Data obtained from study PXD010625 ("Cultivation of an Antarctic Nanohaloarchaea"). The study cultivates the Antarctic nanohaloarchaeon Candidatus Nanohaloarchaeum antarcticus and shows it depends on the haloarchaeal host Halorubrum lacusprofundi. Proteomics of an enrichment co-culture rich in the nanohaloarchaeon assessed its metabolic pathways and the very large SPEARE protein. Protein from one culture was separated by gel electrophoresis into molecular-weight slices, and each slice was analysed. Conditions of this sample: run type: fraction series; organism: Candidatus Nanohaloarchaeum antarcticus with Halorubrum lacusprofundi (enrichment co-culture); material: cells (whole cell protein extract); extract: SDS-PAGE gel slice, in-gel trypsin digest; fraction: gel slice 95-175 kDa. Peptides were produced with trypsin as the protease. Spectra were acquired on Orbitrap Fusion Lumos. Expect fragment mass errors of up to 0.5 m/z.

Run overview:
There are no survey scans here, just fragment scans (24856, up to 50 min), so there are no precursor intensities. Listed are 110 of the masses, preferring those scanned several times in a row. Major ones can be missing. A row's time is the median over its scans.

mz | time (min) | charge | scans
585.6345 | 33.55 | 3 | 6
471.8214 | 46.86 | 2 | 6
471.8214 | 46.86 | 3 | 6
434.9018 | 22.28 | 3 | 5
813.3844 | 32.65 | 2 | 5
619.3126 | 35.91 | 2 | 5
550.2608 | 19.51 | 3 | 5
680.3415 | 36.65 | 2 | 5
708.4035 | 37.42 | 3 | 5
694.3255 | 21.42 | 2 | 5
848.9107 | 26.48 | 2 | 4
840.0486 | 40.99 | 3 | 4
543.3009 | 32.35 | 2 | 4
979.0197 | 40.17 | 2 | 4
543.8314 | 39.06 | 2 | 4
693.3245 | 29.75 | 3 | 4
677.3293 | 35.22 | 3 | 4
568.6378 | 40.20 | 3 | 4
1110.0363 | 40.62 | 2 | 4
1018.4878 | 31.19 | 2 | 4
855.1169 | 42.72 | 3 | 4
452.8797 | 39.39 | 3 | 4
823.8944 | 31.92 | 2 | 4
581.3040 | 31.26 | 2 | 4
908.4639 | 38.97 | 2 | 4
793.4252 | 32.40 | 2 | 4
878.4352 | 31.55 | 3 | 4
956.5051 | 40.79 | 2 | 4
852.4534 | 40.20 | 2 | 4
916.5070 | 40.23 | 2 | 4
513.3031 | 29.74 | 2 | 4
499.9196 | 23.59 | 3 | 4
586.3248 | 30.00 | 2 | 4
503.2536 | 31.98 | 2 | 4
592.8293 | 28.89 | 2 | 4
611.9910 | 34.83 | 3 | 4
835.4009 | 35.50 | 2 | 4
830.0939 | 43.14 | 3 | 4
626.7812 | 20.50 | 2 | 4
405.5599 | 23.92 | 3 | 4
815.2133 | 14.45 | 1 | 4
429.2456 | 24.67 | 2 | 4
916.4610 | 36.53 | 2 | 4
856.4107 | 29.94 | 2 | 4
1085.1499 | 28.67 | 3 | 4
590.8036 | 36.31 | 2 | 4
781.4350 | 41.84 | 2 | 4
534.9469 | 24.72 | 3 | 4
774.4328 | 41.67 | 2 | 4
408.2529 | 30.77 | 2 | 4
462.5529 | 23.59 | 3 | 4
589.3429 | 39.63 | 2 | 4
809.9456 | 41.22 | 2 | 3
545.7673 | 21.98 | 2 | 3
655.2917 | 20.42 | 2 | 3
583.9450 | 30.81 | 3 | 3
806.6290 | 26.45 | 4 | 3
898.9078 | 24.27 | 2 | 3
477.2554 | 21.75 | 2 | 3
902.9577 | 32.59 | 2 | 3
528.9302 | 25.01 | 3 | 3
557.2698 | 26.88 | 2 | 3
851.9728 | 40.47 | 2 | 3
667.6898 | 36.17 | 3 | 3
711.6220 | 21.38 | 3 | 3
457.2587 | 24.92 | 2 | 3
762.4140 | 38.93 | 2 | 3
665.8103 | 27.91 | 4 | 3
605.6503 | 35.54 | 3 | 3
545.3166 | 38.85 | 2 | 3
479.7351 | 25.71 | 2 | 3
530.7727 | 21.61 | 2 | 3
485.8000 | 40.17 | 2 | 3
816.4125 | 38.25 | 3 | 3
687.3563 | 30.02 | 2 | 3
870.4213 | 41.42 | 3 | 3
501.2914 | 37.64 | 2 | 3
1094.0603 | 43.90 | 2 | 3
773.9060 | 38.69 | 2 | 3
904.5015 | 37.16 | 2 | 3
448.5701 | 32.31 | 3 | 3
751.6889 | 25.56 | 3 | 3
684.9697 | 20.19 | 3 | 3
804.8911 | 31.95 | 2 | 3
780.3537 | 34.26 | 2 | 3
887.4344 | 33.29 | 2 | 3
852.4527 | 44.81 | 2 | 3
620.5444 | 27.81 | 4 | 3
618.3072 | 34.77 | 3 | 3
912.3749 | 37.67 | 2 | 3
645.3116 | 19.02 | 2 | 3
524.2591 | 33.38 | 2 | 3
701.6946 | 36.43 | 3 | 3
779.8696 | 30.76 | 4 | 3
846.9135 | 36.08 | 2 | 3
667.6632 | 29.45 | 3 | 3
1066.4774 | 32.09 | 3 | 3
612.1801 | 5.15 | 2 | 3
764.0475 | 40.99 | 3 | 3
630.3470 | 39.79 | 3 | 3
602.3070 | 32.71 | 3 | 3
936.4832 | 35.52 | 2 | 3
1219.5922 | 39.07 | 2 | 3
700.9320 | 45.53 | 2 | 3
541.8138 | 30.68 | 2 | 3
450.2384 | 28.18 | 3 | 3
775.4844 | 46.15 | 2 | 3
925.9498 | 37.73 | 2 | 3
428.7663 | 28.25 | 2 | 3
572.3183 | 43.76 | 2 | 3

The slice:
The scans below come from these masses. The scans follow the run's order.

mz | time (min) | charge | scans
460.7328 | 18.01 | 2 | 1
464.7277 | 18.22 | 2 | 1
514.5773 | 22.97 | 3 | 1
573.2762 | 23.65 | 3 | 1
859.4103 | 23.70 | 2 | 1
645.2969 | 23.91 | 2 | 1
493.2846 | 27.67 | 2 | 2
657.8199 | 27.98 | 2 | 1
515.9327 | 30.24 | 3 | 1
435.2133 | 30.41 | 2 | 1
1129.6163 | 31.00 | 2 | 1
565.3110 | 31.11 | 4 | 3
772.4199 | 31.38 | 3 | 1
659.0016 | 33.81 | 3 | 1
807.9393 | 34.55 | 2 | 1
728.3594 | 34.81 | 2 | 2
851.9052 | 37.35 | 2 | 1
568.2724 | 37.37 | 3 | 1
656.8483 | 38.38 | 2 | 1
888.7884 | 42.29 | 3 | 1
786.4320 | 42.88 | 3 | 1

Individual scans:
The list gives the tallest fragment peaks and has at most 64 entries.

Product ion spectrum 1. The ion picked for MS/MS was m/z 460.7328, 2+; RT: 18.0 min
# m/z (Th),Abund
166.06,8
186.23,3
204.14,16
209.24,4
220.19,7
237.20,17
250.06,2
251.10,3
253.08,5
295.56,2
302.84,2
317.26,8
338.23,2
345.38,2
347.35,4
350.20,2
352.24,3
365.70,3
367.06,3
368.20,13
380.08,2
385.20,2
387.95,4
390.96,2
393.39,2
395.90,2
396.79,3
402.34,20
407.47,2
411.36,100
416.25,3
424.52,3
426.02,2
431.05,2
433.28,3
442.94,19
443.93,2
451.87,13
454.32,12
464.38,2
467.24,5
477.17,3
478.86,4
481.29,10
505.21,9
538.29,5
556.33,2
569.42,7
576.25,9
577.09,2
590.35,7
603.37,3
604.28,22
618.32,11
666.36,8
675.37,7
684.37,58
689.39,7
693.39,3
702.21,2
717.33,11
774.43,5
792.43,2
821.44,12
Fragment matches: 186.23 = y2-H2O, 204.14 = y2, 209.24 = a2, 237.20 = b2, 317.26 = y3, 352.24 = b3, 402.34 = y7-H2O++, 411.36 = y7++, 451.87 = p-H2O++, 454.32 = y4, 467.24 = b4, 569.42 = y5, 576.25 = a5, 604.28 = b5, 666.36 = y6-H2O, 684.37 = y6, 689.39 = a6, 717.33 = b6, 774.43 = b7, 821.44 = y7
What it could be:
1. VHDDHIGK - 99%

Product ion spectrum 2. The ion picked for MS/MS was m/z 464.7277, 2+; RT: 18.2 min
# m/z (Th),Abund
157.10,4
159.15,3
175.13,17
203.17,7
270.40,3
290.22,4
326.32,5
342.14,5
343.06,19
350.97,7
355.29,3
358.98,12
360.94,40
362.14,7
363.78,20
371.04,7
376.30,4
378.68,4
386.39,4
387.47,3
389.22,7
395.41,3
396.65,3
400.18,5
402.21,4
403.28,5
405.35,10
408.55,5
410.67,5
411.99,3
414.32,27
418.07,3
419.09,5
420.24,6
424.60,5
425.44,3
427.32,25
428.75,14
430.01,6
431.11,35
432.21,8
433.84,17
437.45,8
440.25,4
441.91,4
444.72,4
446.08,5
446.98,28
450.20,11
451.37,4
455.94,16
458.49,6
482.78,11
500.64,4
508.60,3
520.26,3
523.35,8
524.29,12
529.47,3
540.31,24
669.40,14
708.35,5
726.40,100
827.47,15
Fragment matches: 175.13 = y1 or a2, 203.17 = b2, 290.22 = y2, 363.78 = y6++, 389.22 = b4, 405.35 = y7-H2O++, 414.32 = y7++, 427.32 = y3, 455.94 = p-H2O++, 523.35 = y4-NH3, 540.31 = y4, 669.40 = y5, 708.35 = y6-H2O, 726.40 = y6, 827.47 = y7
What it could be:
1. TTGEIHDR - 99%

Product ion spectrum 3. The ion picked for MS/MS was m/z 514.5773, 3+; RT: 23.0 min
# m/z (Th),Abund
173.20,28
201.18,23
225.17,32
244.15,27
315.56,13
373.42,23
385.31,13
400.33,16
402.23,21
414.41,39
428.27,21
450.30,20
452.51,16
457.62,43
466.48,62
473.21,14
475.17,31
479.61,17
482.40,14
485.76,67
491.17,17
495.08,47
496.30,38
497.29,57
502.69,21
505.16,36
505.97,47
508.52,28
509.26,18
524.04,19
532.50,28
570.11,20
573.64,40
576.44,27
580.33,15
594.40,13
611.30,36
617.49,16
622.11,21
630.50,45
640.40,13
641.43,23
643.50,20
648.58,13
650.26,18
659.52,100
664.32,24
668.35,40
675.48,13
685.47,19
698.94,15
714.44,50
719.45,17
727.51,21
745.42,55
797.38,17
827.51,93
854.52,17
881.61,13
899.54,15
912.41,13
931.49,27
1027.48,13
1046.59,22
Fragment matches: 225.17 = b2, 373.42 = y6++, 385.31 = y3-NH3, 402.23 = y3, 466.48 = y8++, 485.76 = y13+++, 524.04 = y9++, 573.64 = y10++, 611.30 = b6, 630.50 = y5, 659.52 = y12++, 668.35 = b7, 727.51 = y6-H2O, 745.42 = y6, 797.38 = b8, 912.41 = b9, 931.49 = y8, 1027.48 = b10, 1046.59 = y9
What it could be:
1. SHGDVDGEDDLRVK - 99%

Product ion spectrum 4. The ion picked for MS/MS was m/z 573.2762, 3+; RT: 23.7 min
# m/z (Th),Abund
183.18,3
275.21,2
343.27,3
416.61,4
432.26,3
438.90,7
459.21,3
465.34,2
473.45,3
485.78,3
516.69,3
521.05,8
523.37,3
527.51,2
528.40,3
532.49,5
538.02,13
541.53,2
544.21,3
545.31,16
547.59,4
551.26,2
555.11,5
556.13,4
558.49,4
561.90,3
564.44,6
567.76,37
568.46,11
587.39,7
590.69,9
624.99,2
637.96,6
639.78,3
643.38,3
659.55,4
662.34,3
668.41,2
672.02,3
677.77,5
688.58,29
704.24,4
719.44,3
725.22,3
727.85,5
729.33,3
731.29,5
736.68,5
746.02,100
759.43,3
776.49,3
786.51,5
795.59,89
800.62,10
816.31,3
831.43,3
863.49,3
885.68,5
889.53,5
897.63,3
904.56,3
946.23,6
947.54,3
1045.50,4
Fragment matches: 343.27 = b3, 473.45 = y7++, 521.05 = b9-H2O++, 538.02 = y8++, 545.31 = y4, 587.39 = b10++, 637.96 = y10++, 688.58 = y11++, 746.02 = y12++, 795.59 = y13++
What it could be:
1. KVDTAEEREDWSPR - 99%

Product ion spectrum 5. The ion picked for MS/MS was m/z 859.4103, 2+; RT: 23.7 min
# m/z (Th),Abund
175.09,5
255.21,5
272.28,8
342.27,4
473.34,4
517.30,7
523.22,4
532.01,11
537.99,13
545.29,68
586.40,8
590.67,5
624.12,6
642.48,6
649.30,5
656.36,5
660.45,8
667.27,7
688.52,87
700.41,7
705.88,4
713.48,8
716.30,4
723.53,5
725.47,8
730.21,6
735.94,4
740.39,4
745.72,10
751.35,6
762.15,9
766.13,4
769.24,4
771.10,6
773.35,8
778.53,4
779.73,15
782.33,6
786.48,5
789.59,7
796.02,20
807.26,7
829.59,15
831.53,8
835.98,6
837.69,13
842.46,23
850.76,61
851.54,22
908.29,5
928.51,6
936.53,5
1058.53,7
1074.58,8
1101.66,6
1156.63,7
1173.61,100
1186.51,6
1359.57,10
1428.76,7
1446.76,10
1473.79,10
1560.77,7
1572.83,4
The same neutral mass as scan 4, at another charge and at about the same time. The peaks in common include that scan's y4, y7++, y8++, y11++ and y12++.
Fragment matches: 175.09 = y1, 255.21 = y2-NH3, 272.28 = y2, 342.27 = y3-NH3, 473.34 = y7++, 537.99 = y8++, 545.29 = y4, 642.48 = y5-H2O, 660.45 = y5, 688.52 = y11++, 745.72 = y12++, 773.35 = b7, 789.59 = y6, 850.76 = p-H2O++, 928.51 = y7-NH3, 1058.53 = b9, 1074.58 = y8, 1156.63 = b10-NH3, 1173.61 = b10, 1186.51 = y9-NH3, 1359.57 = b11, 1428.76 = b12-H2O, 1446.76 = b12, 1473.79 = y12-NH3, 1572.83 = y13-NH3
What it could be:
1. KVDTAEEREDWSPR - 99%

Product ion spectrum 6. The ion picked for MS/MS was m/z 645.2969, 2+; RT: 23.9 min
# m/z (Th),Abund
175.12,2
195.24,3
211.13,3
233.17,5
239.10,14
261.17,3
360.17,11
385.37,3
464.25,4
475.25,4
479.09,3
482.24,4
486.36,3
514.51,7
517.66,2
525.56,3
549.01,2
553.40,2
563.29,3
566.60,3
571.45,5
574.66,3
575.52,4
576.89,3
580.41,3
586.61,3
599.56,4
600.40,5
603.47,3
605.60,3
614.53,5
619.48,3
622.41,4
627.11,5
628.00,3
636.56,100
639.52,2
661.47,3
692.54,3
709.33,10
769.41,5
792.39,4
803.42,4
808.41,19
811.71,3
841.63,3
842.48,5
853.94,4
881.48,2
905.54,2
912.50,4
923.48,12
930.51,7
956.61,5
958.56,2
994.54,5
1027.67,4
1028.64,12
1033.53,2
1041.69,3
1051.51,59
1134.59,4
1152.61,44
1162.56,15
Fragment matches: 175.12 = y1, 211.13 = a2, 239.10 = b2, 360.17 = y3, 464.25 = b5-H2O, 475.25 = y4, 482.24 = b5, 563.29 = b6-H2O, 576.89 = y11++, 622.41 = y5, 636.56 = p-H2O++, 709.33 = y6, 808.41 = y7, 905.54 = y8-H2O, 912.50 = b9-H2O, 923.48 = y8, 930.51 = b9, 994.54 = y9, 1033.53 = y10-H2O, 1051.51 = y10, 1134.59 = y11-H2O, 1152.61 = y11
What it could be:
1. HTGADVSFDANR - 99%

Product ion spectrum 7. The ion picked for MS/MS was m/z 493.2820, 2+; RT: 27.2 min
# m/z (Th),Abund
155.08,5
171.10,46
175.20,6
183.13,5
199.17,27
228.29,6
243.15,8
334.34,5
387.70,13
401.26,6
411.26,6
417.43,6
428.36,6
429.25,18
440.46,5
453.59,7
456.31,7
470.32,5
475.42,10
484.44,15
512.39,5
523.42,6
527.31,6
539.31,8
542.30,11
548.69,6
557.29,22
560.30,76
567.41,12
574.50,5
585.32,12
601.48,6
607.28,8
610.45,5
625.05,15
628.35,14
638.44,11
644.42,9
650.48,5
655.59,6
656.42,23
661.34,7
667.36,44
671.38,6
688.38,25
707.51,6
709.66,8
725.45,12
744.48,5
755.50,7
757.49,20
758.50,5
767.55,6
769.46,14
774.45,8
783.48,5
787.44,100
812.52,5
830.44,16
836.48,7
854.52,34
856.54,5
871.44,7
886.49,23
Fragment matches: 171.10 = a2, 199.17 = b2, 243.15 = y2-H2O, 484.44 = p-H2O++, 523.42 = b5, 542.30 = y5-H2O, 560.30 = y5, 610.45 = a6, 638.44 = b6, 671.38 = y6-NH3, 688.38 = y6, 707.51 = b7-H2O, 725.45 = b7, 769.46 = y7-H2O, 787.44 = y7, 836.48 = b8-H2O, 854.52 = b8, 886.49 = y8
What it could be:
1. VVVKPDSEL - 99%

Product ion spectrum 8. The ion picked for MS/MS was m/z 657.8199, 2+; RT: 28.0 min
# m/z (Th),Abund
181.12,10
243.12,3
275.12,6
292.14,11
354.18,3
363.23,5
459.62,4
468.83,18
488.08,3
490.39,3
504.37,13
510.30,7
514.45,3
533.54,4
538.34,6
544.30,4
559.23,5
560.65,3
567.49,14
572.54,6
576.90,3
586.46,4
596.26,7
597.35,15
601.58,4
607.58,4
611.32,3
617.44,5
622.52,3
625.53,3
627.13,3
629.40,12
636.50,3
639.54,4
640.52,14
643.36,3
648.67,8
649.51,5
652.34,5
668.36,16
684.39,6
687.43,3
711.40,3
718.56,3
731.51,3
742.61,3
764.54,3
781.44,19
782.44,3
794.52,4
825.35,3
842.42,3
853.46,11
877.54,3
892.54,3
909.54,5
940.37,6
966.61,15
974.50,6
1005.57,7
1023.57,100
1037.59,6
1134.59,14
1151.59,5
Fragment matches: 275.12 = b2-NH3, 292.14 = b2, 363.23 = y3, 510.30 = y4, 567.49 = y11-H2O++, 597.35 = y5, 629.40 = b6-H2O, 648.67 = p-H2O++, 668.36 = y6, 781.44 = y7, 782.44 = y7 13C, 892.54 = y8-NH3, 909.54 = y8, 966.61 = y9, 1005.57 = y10-H2O, 1023.57 = y10, 1134.59 = y11-NH3
What it could be:
1. YQGGQLASFSEK - 99%

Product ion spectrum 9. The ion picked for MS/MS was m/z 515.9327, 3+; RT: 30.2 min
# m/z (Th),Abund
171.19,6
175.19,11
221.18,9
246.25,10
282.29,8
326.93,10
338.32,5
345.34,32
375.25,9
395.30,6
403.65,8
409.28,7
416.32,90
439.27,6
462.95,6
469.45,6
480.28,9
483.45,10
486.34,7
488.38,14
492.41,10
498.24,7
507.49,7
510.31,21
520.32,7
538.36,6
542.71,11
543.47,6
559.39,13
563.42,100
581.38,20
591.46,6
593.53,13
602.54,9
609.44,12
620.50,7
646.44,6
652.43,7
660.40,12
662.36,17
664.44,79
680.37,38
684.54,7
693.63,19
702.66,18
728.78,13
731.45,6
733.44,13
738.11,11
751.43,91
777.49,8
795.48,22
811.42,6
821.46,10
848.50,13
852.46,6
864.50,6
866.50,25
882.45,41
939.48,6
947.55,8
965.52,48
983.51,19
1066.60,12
Fragment matches: 175.19 = y1, 246.25 = y2, 282.29 = y5++ or b6-H2O++, 345.34 = y3, 416.32 = y4, 480.28 = b5, 483.45 = y9++ or b10-H2O++, 492.41 = b10++ or y14+++, 510.31 = p-H2O+++, 563.42 = y5, 581.38 = b6, 593.53 = y11-H2O++, 602.54 = y11++, 646.44 = y6-H2O, 662.36 = b7-H2O, 664.44 = y6, 680.37 = b7, 693.63 = y13-H2O++, 702.66 = y13++, 733.44 = b8-H2O, 738.11 = y14++, 751.43 = b8, 777.49 = y7-H2O, 795.48 = y7, 848.50 = y8-H2O, 864.50 = b9-H2O, 866.50 = y8, 882.45 = b9, 947.55 = y9-H2O, 965.52 = y9, 983.51 = b10, 1066.60 = y10
What it could be:
1. AAAEHTVAMTFAVAR - 99%

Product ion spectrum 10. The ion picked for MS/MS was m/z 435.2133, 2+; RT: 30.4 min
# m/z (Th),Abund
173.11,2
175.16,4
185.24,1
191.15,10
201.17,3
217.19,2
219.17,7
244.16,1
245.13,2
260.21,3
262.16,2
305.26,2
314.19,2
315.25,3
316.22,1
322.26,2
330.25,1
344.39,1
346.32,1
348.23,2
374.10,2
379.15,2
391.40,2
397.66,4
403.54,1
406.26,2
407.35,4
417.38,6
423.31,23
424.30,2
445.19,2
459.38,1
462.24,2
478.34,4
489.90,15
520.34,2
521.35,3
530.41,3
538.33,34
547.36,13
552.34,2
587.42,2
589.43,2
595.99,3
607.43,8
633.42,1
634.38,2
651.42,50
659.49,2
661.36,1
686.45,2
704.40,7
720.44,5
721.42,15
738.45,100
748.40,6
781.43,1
Fragment matches: 175.16 = y1, 191.15 = a2, 201.17 = b2-H2O, 219.17 = b2, 305.26 = y2-NH3, 314.19 = b3-H2O, 315.25 = b3-NH3, 322.26 = y2, 423.31 = y3, 424.30 = y3 13C, 521.35 = y4-NH3, 530.41 = b5-H2O, 538.33 = y4, 634.38 = y5-NH3, 651.42 = y5, 720.44 = y6-H2O, 721.42 = y6-NH3, 738.45 = y6
What it could be:
1. MSLDTFR - 98%

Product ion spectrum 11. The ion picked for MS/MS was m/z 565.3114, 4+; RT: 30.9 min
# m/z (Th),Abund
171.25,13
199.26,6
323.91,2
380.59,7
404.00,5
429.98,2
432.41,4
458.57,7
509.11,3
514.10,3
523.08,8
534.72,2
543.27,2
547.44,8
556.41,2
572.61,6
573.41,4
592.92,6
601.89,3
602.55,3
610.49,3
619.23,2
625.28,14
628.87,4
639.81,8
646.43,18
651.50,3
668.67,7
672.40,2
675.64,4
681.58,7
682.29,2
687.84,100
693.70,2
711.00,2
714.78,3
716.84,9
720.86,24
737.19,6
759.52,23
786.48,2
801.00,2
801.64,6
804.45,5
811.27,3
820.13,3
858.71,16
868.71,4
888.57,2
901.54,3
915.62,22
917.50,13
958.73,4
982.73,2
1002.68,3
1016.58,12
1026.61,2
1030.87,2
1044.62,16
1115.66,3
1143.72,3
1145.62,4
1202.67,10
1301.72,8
Fragment matches: 171.25 = a2, 199.26 = b2, 323.91 = y5++, 429.98 = y7++, 432.41 = y3, 547.44 = y4, 572.61 = y10++, 628.87 = y11++, 646.43 = y5, 672.40 = b13++, 687.84 = y19+++, 693.70 = y12++, 720.86 = y20+++, 737.19 = y13++, 759.52 = y6, 786.48 = b8, 801.00 = y14++, 858.71 = y15++ or y7, 915.62 = y8, 958.73 = y17++, 1002.68 = b10, 1026.61 = y9-H2O, 1030.87 = y19++, 1044.62 = y9, 1115.66 = b11, 1143.72 = y10
What it could be:
1. VVGSSIDKSELVEGVIVDKER - 99%

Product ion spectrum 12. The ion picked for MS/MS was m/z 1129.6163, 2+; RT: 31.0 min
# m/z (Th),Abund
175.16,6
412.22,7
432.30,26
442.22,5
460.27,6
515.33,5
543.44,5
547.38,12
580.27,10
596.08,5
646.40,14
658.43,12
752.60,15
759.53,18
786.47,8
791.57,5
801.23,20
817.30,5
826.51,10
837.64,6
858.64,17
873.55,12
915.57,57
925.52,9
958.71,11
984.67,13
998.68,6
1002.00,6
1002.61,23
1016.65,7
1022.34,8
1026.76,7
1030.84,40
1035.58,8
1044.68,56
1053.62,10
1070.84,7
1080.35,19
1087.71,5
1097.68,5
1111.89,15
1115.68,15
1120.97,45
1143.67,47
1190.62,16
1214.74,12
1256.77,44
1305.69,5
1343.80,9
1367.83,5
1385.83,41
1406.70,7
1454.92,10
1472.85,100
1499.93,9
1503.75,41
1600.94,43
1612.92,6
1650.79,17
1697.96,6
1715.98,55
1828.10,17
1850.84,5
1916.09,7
Same neutral mass as scan 11, in a different charge state and at about the same time. Shared peaks include scan 11's y5, y6, y8, y9, y10, y14++, y17++ and y19++.
Fragment matches: 175.16 = y1, 412.22 = b5-H2O, 432.30 = y3, 515.33 = a6, 543.44 = b6, 547.38 = y4, 646.40 = y5, 658.43 = b7, 759.53 = y6, 786.47 = b8, 801.23 = y14++, 858.64 = y7 or y15++, 873.55 = b9, 915.57 = y8, 958.71 = y17++, 984.67 = b10-H2O, 1002.00 = y18++, 1002.61 = b10, 1026.76 = y9-H2O, 1030.84 = y19++, 1044.68 = y9, 1080.35 = y20++, 1087.71 = a11, 1097.68 = b11-H2O, 1115.68 = b11, 1120.97 = p-H2O++, 1143.67 = y10, 1214.74 = b12, 1256.77 = y11, 1343.80 = b13, 1367.83 = y12-H2O, 1385.83 = y12, 1454.92 = y13-H2O, 1472.85 = y13, 1499.93 = b15, 1600.94 = y14, 1612.92 = b16, 1697.96 = y15-H2O, 1715.98 = y15, 1916.09 = y17
What it could be:
1. VVGSSIDKSELVEGVIVDKER - 99%

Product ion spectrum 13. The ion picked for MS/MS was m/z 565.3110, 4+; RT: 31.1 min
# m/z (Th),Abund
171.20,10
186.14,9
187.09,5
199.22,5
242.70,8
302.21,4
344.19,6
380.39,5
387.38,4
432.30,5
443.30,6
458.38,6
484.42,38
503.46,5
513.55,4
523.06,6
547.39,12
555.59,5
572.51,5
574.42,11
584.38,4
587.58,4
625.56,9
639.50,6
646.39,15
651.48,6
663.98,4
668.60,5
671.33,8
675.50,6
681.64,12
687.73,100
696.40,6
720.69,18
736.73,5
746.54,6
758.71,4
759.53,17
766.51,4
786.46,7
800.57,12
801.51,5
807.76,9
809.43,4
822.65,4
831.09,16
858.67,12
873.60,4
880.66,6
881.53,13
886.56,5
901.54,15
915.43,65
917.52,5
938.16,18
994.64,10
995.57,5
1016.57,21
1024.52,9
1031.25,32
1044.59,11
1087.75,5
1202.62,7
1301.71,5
Same precursor as scan 11 and at about the same time. Recurring here: scan 11's y3, y4, y5, y6, y9, y10++, y19+++ and y20+++.
Fragment matches: 171.20 = a2, 199.22 = b2, 380.39 = y6++, 432.30 = y3, 458.38 = y8++, 547.39 = y4, 572.51 = y10++, 646.39 = y5, 687.73 = y19+++, 720.69 = y20+++, 759.53 = y6, 786.46 = b8, 858.67 = y15++ or y7, 873.60 = b9, 915.43 = y16++ or y8, 1044.59 = y9
What it could be:
1. VVGSSIDKSELVEGVIVDKER - 99%

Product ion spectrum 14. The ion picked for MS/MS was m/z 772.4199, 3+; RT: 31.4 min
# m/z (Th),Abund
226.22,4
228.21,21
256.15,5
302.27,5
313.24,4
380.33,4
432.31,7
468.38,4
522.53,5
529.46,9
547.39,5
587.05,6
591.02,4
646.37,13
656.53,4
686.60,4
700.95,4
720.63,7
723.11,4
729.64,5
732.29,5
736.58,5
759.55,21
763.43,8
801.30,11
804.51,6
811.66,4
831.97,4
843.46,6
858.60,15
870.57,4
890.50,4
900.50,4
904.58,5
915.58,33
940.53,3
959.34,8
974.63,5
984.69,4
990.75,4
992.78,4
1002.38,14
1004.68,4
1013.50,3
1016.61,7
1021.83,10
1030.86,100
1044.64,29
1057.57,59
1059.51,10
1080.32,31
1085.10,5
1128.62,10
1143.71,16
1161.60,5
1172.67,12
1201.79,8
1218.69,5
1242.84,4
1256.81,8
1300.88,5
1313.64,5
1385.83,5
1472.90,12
Against scan 12, the neutral mass is about 57.02 Da heavier. The peaks in common include scan 12's y10, y11, y12, y13, y14++, y18++, y19++ and y20++. Moved by the same mass: scan 12's b8 to 843.46, b10 to 1059.51, b11 to 1172.67.
Fragment matches: 228.21 = a2, 256.15 = b2, 313.24 = b3, 380.33 = y6++, 432.31 = y3, 547.39 = y4, 587.05 = b11++, 646.37 = y5, 700.95 = b13++, 729.64 = b14++, 759.55 = y6, 801.30 = y14++, 843.46 = b8, 858.60 = y7, 915.58 = y8, 1002.38 = y18++, 1021.83 = y19-H2O++, 1030.86 = y19++, 1044.64 = y9, 1059.51 = b10, 1080.32 = y20++, 1143.71 = y10, 1172.67 = b11, 1256.81 = y11, 1385.83 = y12, 1472.90 = y13
What it could be:
1. (+57.02)-VVGSSIDKSELVEGVIVDKER - 85%

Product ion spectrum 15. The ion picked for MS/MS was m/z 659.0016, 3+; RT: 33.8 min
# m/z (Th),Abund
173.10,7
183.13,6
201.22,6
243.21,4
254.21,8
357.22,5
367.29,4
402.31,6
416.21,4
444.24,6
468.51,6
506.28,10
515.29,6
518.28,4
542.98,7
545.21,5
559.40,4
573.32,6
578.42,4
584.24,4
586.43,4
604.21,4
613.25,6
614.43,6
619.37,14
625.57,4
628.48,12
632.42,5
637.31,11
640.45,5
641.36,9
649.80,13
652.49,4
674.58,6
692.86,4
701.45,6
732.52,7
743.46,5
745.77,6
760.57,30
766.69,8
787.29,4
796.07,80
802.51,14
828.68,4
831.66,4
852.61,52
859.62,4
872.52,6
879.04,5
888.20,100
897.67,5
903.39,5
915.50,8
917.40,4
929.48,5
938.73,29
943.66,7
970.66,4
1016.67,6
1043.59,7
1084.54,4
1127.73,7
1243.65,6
Fragment matches: 173.10 = a2, 183.13 = b2-H2O, 201.22 = b2, 506.28 = y4, 619.37 = y5, 628.48 = b7, 674.58 = y12++, 732.52 = y6, 760.57 = y14++, 796.07 = y15++, 852.61 = y16++, 888.20 = y17++, 938.73 = y18++, 970.66 = b10, 1243.65 = b13
What it could be:
1. VTAIAGDRDASADLLEAMR - 99%

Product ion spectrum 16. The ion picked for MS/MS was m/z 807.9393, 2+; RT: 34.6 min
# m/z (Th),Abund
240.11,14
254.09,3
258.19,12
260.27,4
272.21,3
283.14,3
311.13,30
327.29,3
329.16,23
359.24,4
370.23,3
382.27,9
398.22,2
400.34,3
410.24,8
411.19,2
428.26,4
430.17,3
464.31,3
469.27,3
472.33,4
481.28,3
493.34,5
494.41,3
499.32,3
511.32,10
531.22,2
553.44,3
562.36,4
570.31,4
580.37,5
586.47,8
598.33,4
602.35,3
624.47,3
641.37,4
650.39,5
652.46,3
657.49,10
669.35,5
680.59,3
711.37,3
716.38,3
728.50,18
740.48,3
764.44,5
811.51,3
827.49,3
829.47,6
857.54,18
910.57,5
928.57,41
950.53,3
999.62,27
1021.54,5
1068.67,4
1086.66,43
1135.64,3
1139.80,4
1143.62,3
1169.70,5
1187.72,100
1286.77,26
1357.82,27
Fragment matches: 240.11 = b2-H2O, 258.19 = b2, 260.27 = y2, 311.13 = b3-H2O, 329.16 = b3, 359.24 = y3, 400.34 = a4, 410.24 = b4-H2O, 428.26 = b4, 472.33 = y4, 511.32 = b5-H2O, 586.47 = y5, 598.33 = b6-H2O, 657.49 = y6, 669.35 = b7-H2O, 728.50 = y7, 740.48 = b8-H2O, 857.54 = y8, 910.57 = y9-H2O, 928.57 = y9, 999.62 = y10, 1068.67 = y11-H2O, 1086.66 = y11, 1143.62 = b12, 1169.70 = y12-H2O, 1187.72 = y12, 1286.77 = y13, 1357.82 = y14
What it could be:
1. EQAVTSAAEAANLVLK - 99%

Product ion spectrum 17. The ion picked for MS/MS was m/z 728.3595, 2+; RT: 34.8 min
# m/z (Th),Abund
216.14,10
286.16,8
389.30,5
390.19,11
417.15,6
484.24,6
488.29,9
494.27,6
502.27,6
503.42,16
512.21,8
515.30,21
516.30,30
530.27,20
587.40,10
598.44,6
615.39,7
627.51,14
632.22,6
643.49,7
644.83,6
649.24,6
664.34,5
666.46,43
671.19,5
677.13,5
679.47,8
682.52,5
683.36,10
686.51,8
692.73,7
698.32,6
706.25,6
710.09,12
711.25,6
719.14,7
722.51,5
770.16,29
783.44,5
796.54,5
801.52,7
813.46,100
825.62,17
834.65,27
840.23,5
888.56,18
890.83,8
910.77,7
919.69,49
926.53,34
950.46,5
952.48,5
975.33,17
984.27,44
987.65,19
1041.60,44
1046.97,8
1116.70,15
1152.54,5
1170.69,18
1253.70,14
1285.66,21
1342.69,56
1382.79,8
Fragment matches: 286.16 = b3, 390.19 = y3, 502.27 = a5, 503.42 = y4, 512.21 = b5-H2O, 530.27 = b5, 615.39 = a6, 666.46 = y5, 796.54 = y6-NH3, 813.46 = y6, 926.53 = y7, 1041.60 = y8, 1152.54 = y9-H2O, 1170.69 = y9, 1253.70 = a11, 1285.66 = y10, 1342.69 = y11
What it could be:
1. IGDEDIFYLQSR - 99%

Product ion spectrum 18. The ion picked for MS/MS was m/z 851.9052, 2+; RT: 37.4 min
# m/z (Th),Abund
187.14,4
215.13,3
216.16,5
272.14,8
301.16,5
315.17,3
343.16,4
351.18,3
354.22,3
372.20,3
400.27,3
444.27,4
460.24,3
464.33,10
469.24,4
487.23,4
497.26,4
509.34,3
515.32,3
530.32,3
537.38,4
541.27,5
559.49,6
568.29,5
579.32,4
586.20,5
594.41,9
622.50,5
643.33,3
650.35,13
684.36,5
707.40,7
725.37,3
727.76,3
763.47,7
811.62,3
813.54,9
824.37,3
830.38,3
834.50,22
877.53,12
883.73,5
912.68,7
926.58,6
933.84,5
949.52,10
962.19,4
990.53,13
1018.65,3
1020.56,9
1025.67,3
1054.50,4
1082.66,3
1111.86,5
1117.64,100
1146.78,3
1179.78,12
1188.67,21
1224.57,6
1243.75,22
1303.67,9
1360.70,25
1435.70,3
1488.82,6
Fragment matches: 187.14 = a2, 215.13 = b2, 272.14 = b3, 315.17 = a4, 343.16 = b4, 372.20 = a5, 400.27 = b5, 464.33 = y4, 487.23 = a6, 497.26 = b6-H2O, 515.32 = b6, 559.49 = y11++, 568.29 = b7-H2O, 579.32 = y5, 586.20 = b7, 650.35 = y6, 763.47 = y7, 834.50 = y8, 949.52 = y9, 1020.56 = y10, 1117.64 = y11, 1188.67 = y12, 1303.67 = y13, 1360.70 = y14, 1488.82 = y16
What it could be:
1. DVGAGDAPADAIADAFAR - 99%

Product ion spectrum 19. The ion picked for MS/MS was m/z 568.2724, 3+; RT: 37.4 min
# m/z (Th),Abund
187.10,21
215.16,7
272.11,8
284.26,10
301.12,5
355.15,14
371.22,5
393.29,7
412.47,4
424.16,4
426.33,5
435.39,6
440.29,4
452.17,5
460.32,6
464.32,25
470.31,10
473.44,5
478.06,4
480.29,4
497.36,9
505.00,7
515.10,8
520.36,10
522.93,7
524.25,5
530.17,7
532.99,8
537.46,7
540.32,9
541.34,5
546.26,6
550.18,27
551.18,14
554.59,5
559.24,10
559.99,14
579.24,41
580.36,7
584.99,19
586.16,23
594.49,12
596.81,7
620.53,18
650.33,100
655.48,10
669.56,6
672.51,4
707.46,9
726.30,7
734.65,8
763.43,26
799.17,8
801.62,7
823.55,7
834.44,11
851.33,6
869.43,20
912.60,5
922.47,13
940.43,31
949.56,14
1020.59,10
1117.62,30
Same neutral mass as scan 18, in a different charge state and at about the same time. Recurring here: scan 18's y5, y6, y7, y8, y9, y10, y11 and y11++.
Fragment matches: 187.10 = a2, 215.16 = b2, 272.11 = b3, 393.29 = y3, 426.33 = b10-H2O++, 435.39 = b10++, 464.32 = y4, 515.10 = b6, 559.24 = y11++, 579.24 = y5, 580.36 = y5 13C, 586.16 = b7 or y12-H2O++, 620.53 = b14++, 650.33 = y6, 707.46 = y15-H2O++, 763.43 = y7, 834.44 = y8, 851.33 = b10-H2O, 869.43 = b10, 940.43 = b11, 949.56 = y9, 1020.59 = y10, 1117.62 = y11
What it could be:
1. DVGAGDAPADAIADAFAR - 99%

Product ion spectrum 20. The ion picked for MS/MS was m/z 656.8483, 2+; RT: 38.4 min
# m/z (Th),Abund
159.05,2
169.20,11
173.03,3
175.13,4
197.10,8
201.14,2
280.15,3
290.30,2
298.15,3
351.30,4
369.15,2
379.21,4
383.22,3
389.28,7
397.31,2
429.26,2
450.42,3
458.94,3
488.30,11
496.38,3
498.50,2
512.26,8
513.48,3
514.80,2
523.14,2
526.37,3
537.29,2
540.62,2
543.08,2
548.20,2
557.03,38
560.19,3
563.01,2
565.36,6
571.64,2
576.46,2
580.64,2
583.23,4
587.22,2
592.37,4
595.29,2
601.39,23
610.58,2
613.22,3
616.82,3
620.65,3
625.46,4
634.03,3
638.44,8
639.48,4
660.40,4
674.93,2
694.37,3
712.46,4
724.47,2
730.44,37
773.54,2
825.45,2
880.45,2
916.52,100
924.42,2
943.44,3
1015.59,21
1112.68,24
Fragment matches: 159.05 = Imm-W, 173.03 = a2, 175.13 = y1, 201.14 = b2, 280.15 = b3-H2O, 290.30 = y2, 298.15 = b3, 369.15 = a4, 379.21 = b4-H2O, 389.28 = y3, 397.31 = b4, 488.30 = y4, 557.03 = y9++, 565.36 = b5-H2O, 583.23 = b5, 592.37 = y10++, 601.39 = y5, 694.37 = b6-H2O, 730.44 = y6, 825.45 = b7, 916.52 = y7, 924.42 = b8, 1015.59 = y8, 1112.68 = y9
What it could be:
1. EAPVWELVVDR - 99%

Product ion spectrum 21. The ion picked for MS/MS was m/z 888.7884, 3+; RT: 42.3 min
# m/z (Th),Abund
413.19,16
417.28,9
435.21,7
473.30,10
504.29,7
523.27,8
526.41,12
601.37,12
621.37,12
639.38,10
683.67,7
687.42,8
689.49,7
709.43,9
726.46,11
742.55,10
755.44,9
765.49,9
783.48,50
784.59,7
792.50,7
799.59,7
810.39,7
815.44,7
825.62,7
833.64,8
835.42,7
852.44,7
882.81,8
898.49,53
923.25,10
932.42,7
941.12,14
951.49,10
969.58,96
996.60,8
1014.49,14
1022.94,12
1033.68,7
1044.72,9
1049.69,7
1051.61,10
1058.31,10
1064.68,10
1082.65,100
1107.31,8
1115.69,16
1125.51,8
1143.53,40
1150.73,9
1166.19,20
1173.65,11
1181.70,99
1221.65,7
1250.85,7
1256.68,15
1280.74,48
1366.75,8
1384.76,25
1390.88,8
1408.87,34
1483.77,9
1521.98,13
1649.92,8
Fragment matches: 413.19 = y3, 417.28 = b4-H2O, 435.21 = b4, 526.41 = y4, 621.37 = b6, 639.38 = y5, 709.43 = y6-NH3, 726.46 = y6, 742.55 = b13++, 765.49 = y7-H2O, 783.48 = y7, 784.59 = y7 13C, 815.44 = y22+++, 882.81 = p-H2O+++, 898.49 = y8, 941.12 = y17++, 951.49 = y9-H2O, 969.58 = y9, 1014.49 = b9, 1022.94 = y18++, 1058.31 = y19++, 1064.68 = y10-H2O, 1082.65 = y10, 1115.69 = y20++, 1125.51 = b10-H2O, 1143.53 = b10, 1166.19 = y21++, 1181.70 = y11, 1256.68 = b11, 1280.74 = y12, 1366.75 = b12-H2O, 1384.76 = b12, 1390.88 = y13-H2O, 1408.87 = y13, 1483.77 = b13, 1521.98 = y14
What it could be:
1. YGITDAYTEELQVVLADGSLIHTR - 99%

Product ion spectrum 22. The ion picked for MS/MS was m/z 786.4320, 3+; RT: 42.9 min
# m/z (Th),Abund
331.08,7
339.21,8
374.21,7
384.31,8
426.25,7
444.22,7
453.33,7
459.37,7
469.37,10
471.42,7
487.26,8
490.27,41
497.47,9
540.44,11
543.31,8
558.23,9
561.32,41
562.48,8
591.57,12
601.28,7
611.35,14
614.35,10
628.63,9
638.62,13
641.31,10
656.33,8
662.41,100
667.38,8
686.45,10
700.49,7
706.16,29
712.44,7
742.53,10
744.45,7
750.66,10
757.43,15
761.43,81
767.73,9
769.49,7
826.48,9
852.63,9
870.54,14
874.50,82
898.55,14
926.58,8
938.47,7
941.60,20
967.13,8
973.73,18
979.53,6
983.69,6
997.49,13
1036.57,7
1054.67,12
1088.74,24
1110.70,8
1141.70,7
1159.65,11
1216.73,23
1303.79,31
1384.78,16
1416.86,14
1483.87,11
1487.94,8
Fragment matches: 374.21 = b5, 459.37 = a6, 469.37 = b6-H2O, 471.42 = b12++, 487.26 = b6, 490.27 = y4, 540.44 = b7-H2O, 543.31 = y5-H2O, 558.23 = b7, 561.32 = y5, 562.48 = y5 13C, 611.35 = b8-H2O, 662.41 = y6, 686.45 = b9, 742.53 = b18++, 757.43 = b10, 761.43 = y7, 870.54 = b11, 874.50 = y8, 941.60 = b12, 973.73 = y9, 1036.57 = b13-H2O, 1054.67 = b13, 1088.74 = y10, 1159.65 = y11, 1216.73 = y12, 1303.79 = y13, 1384.78 = b17, 1416.86 = y14, 1483.87 = b18, 1487.94 = y15
What it could be:
1. SSAAGIAAGALALSGADVLVTAPAFR - 99%

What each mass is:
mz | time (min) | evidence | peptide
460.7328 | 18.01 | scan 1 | VHDDHIGK
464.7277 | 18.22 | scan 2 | TTGEIHDR
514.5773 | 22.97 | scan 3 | SHGDVDGEDDLRVK
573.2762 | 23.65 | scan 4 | KVDTAEEREDWSPR
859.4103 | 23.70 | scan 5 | KVDTAEEREDWSPR
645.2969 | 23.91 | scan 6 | HTGADVSFDANR
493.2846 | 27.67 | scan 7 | VVVKPDSEL
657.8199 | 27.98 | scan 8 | YQGGQLASFSEK
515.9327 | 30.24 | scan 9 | AAAEHTVAMTFAVAR
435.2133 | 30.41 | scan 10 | MSLDTFR
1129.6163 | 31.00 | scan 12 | VVGSSIDKSELVEGVIVDKER
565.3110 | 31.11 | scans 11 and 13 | VVGSSIDKSELVEGVIVDKER
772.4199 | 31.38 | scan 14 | (+57.02)-VVGSSIDKSELVEGVIVDKER
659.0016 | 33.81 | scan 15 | VTAIAGDRDASADLLEAMR
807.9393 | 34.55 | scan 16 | EQAVTSAAEAANLVLK
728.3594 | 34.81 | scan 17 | IGDEDIFYLQSR
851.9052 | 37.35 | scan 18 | DVGAGDAPADAIADAFAR
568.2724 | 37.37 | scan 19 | DVGAGDAPADAIADAFAR
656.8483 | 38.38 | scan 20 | EAPVWELVVDR
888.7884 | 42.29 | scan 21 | YGITDAYTEELQVVLADGSLIHTR
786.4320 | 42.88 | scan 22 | SSAAGIAAGALALSGADVLVTAPAFR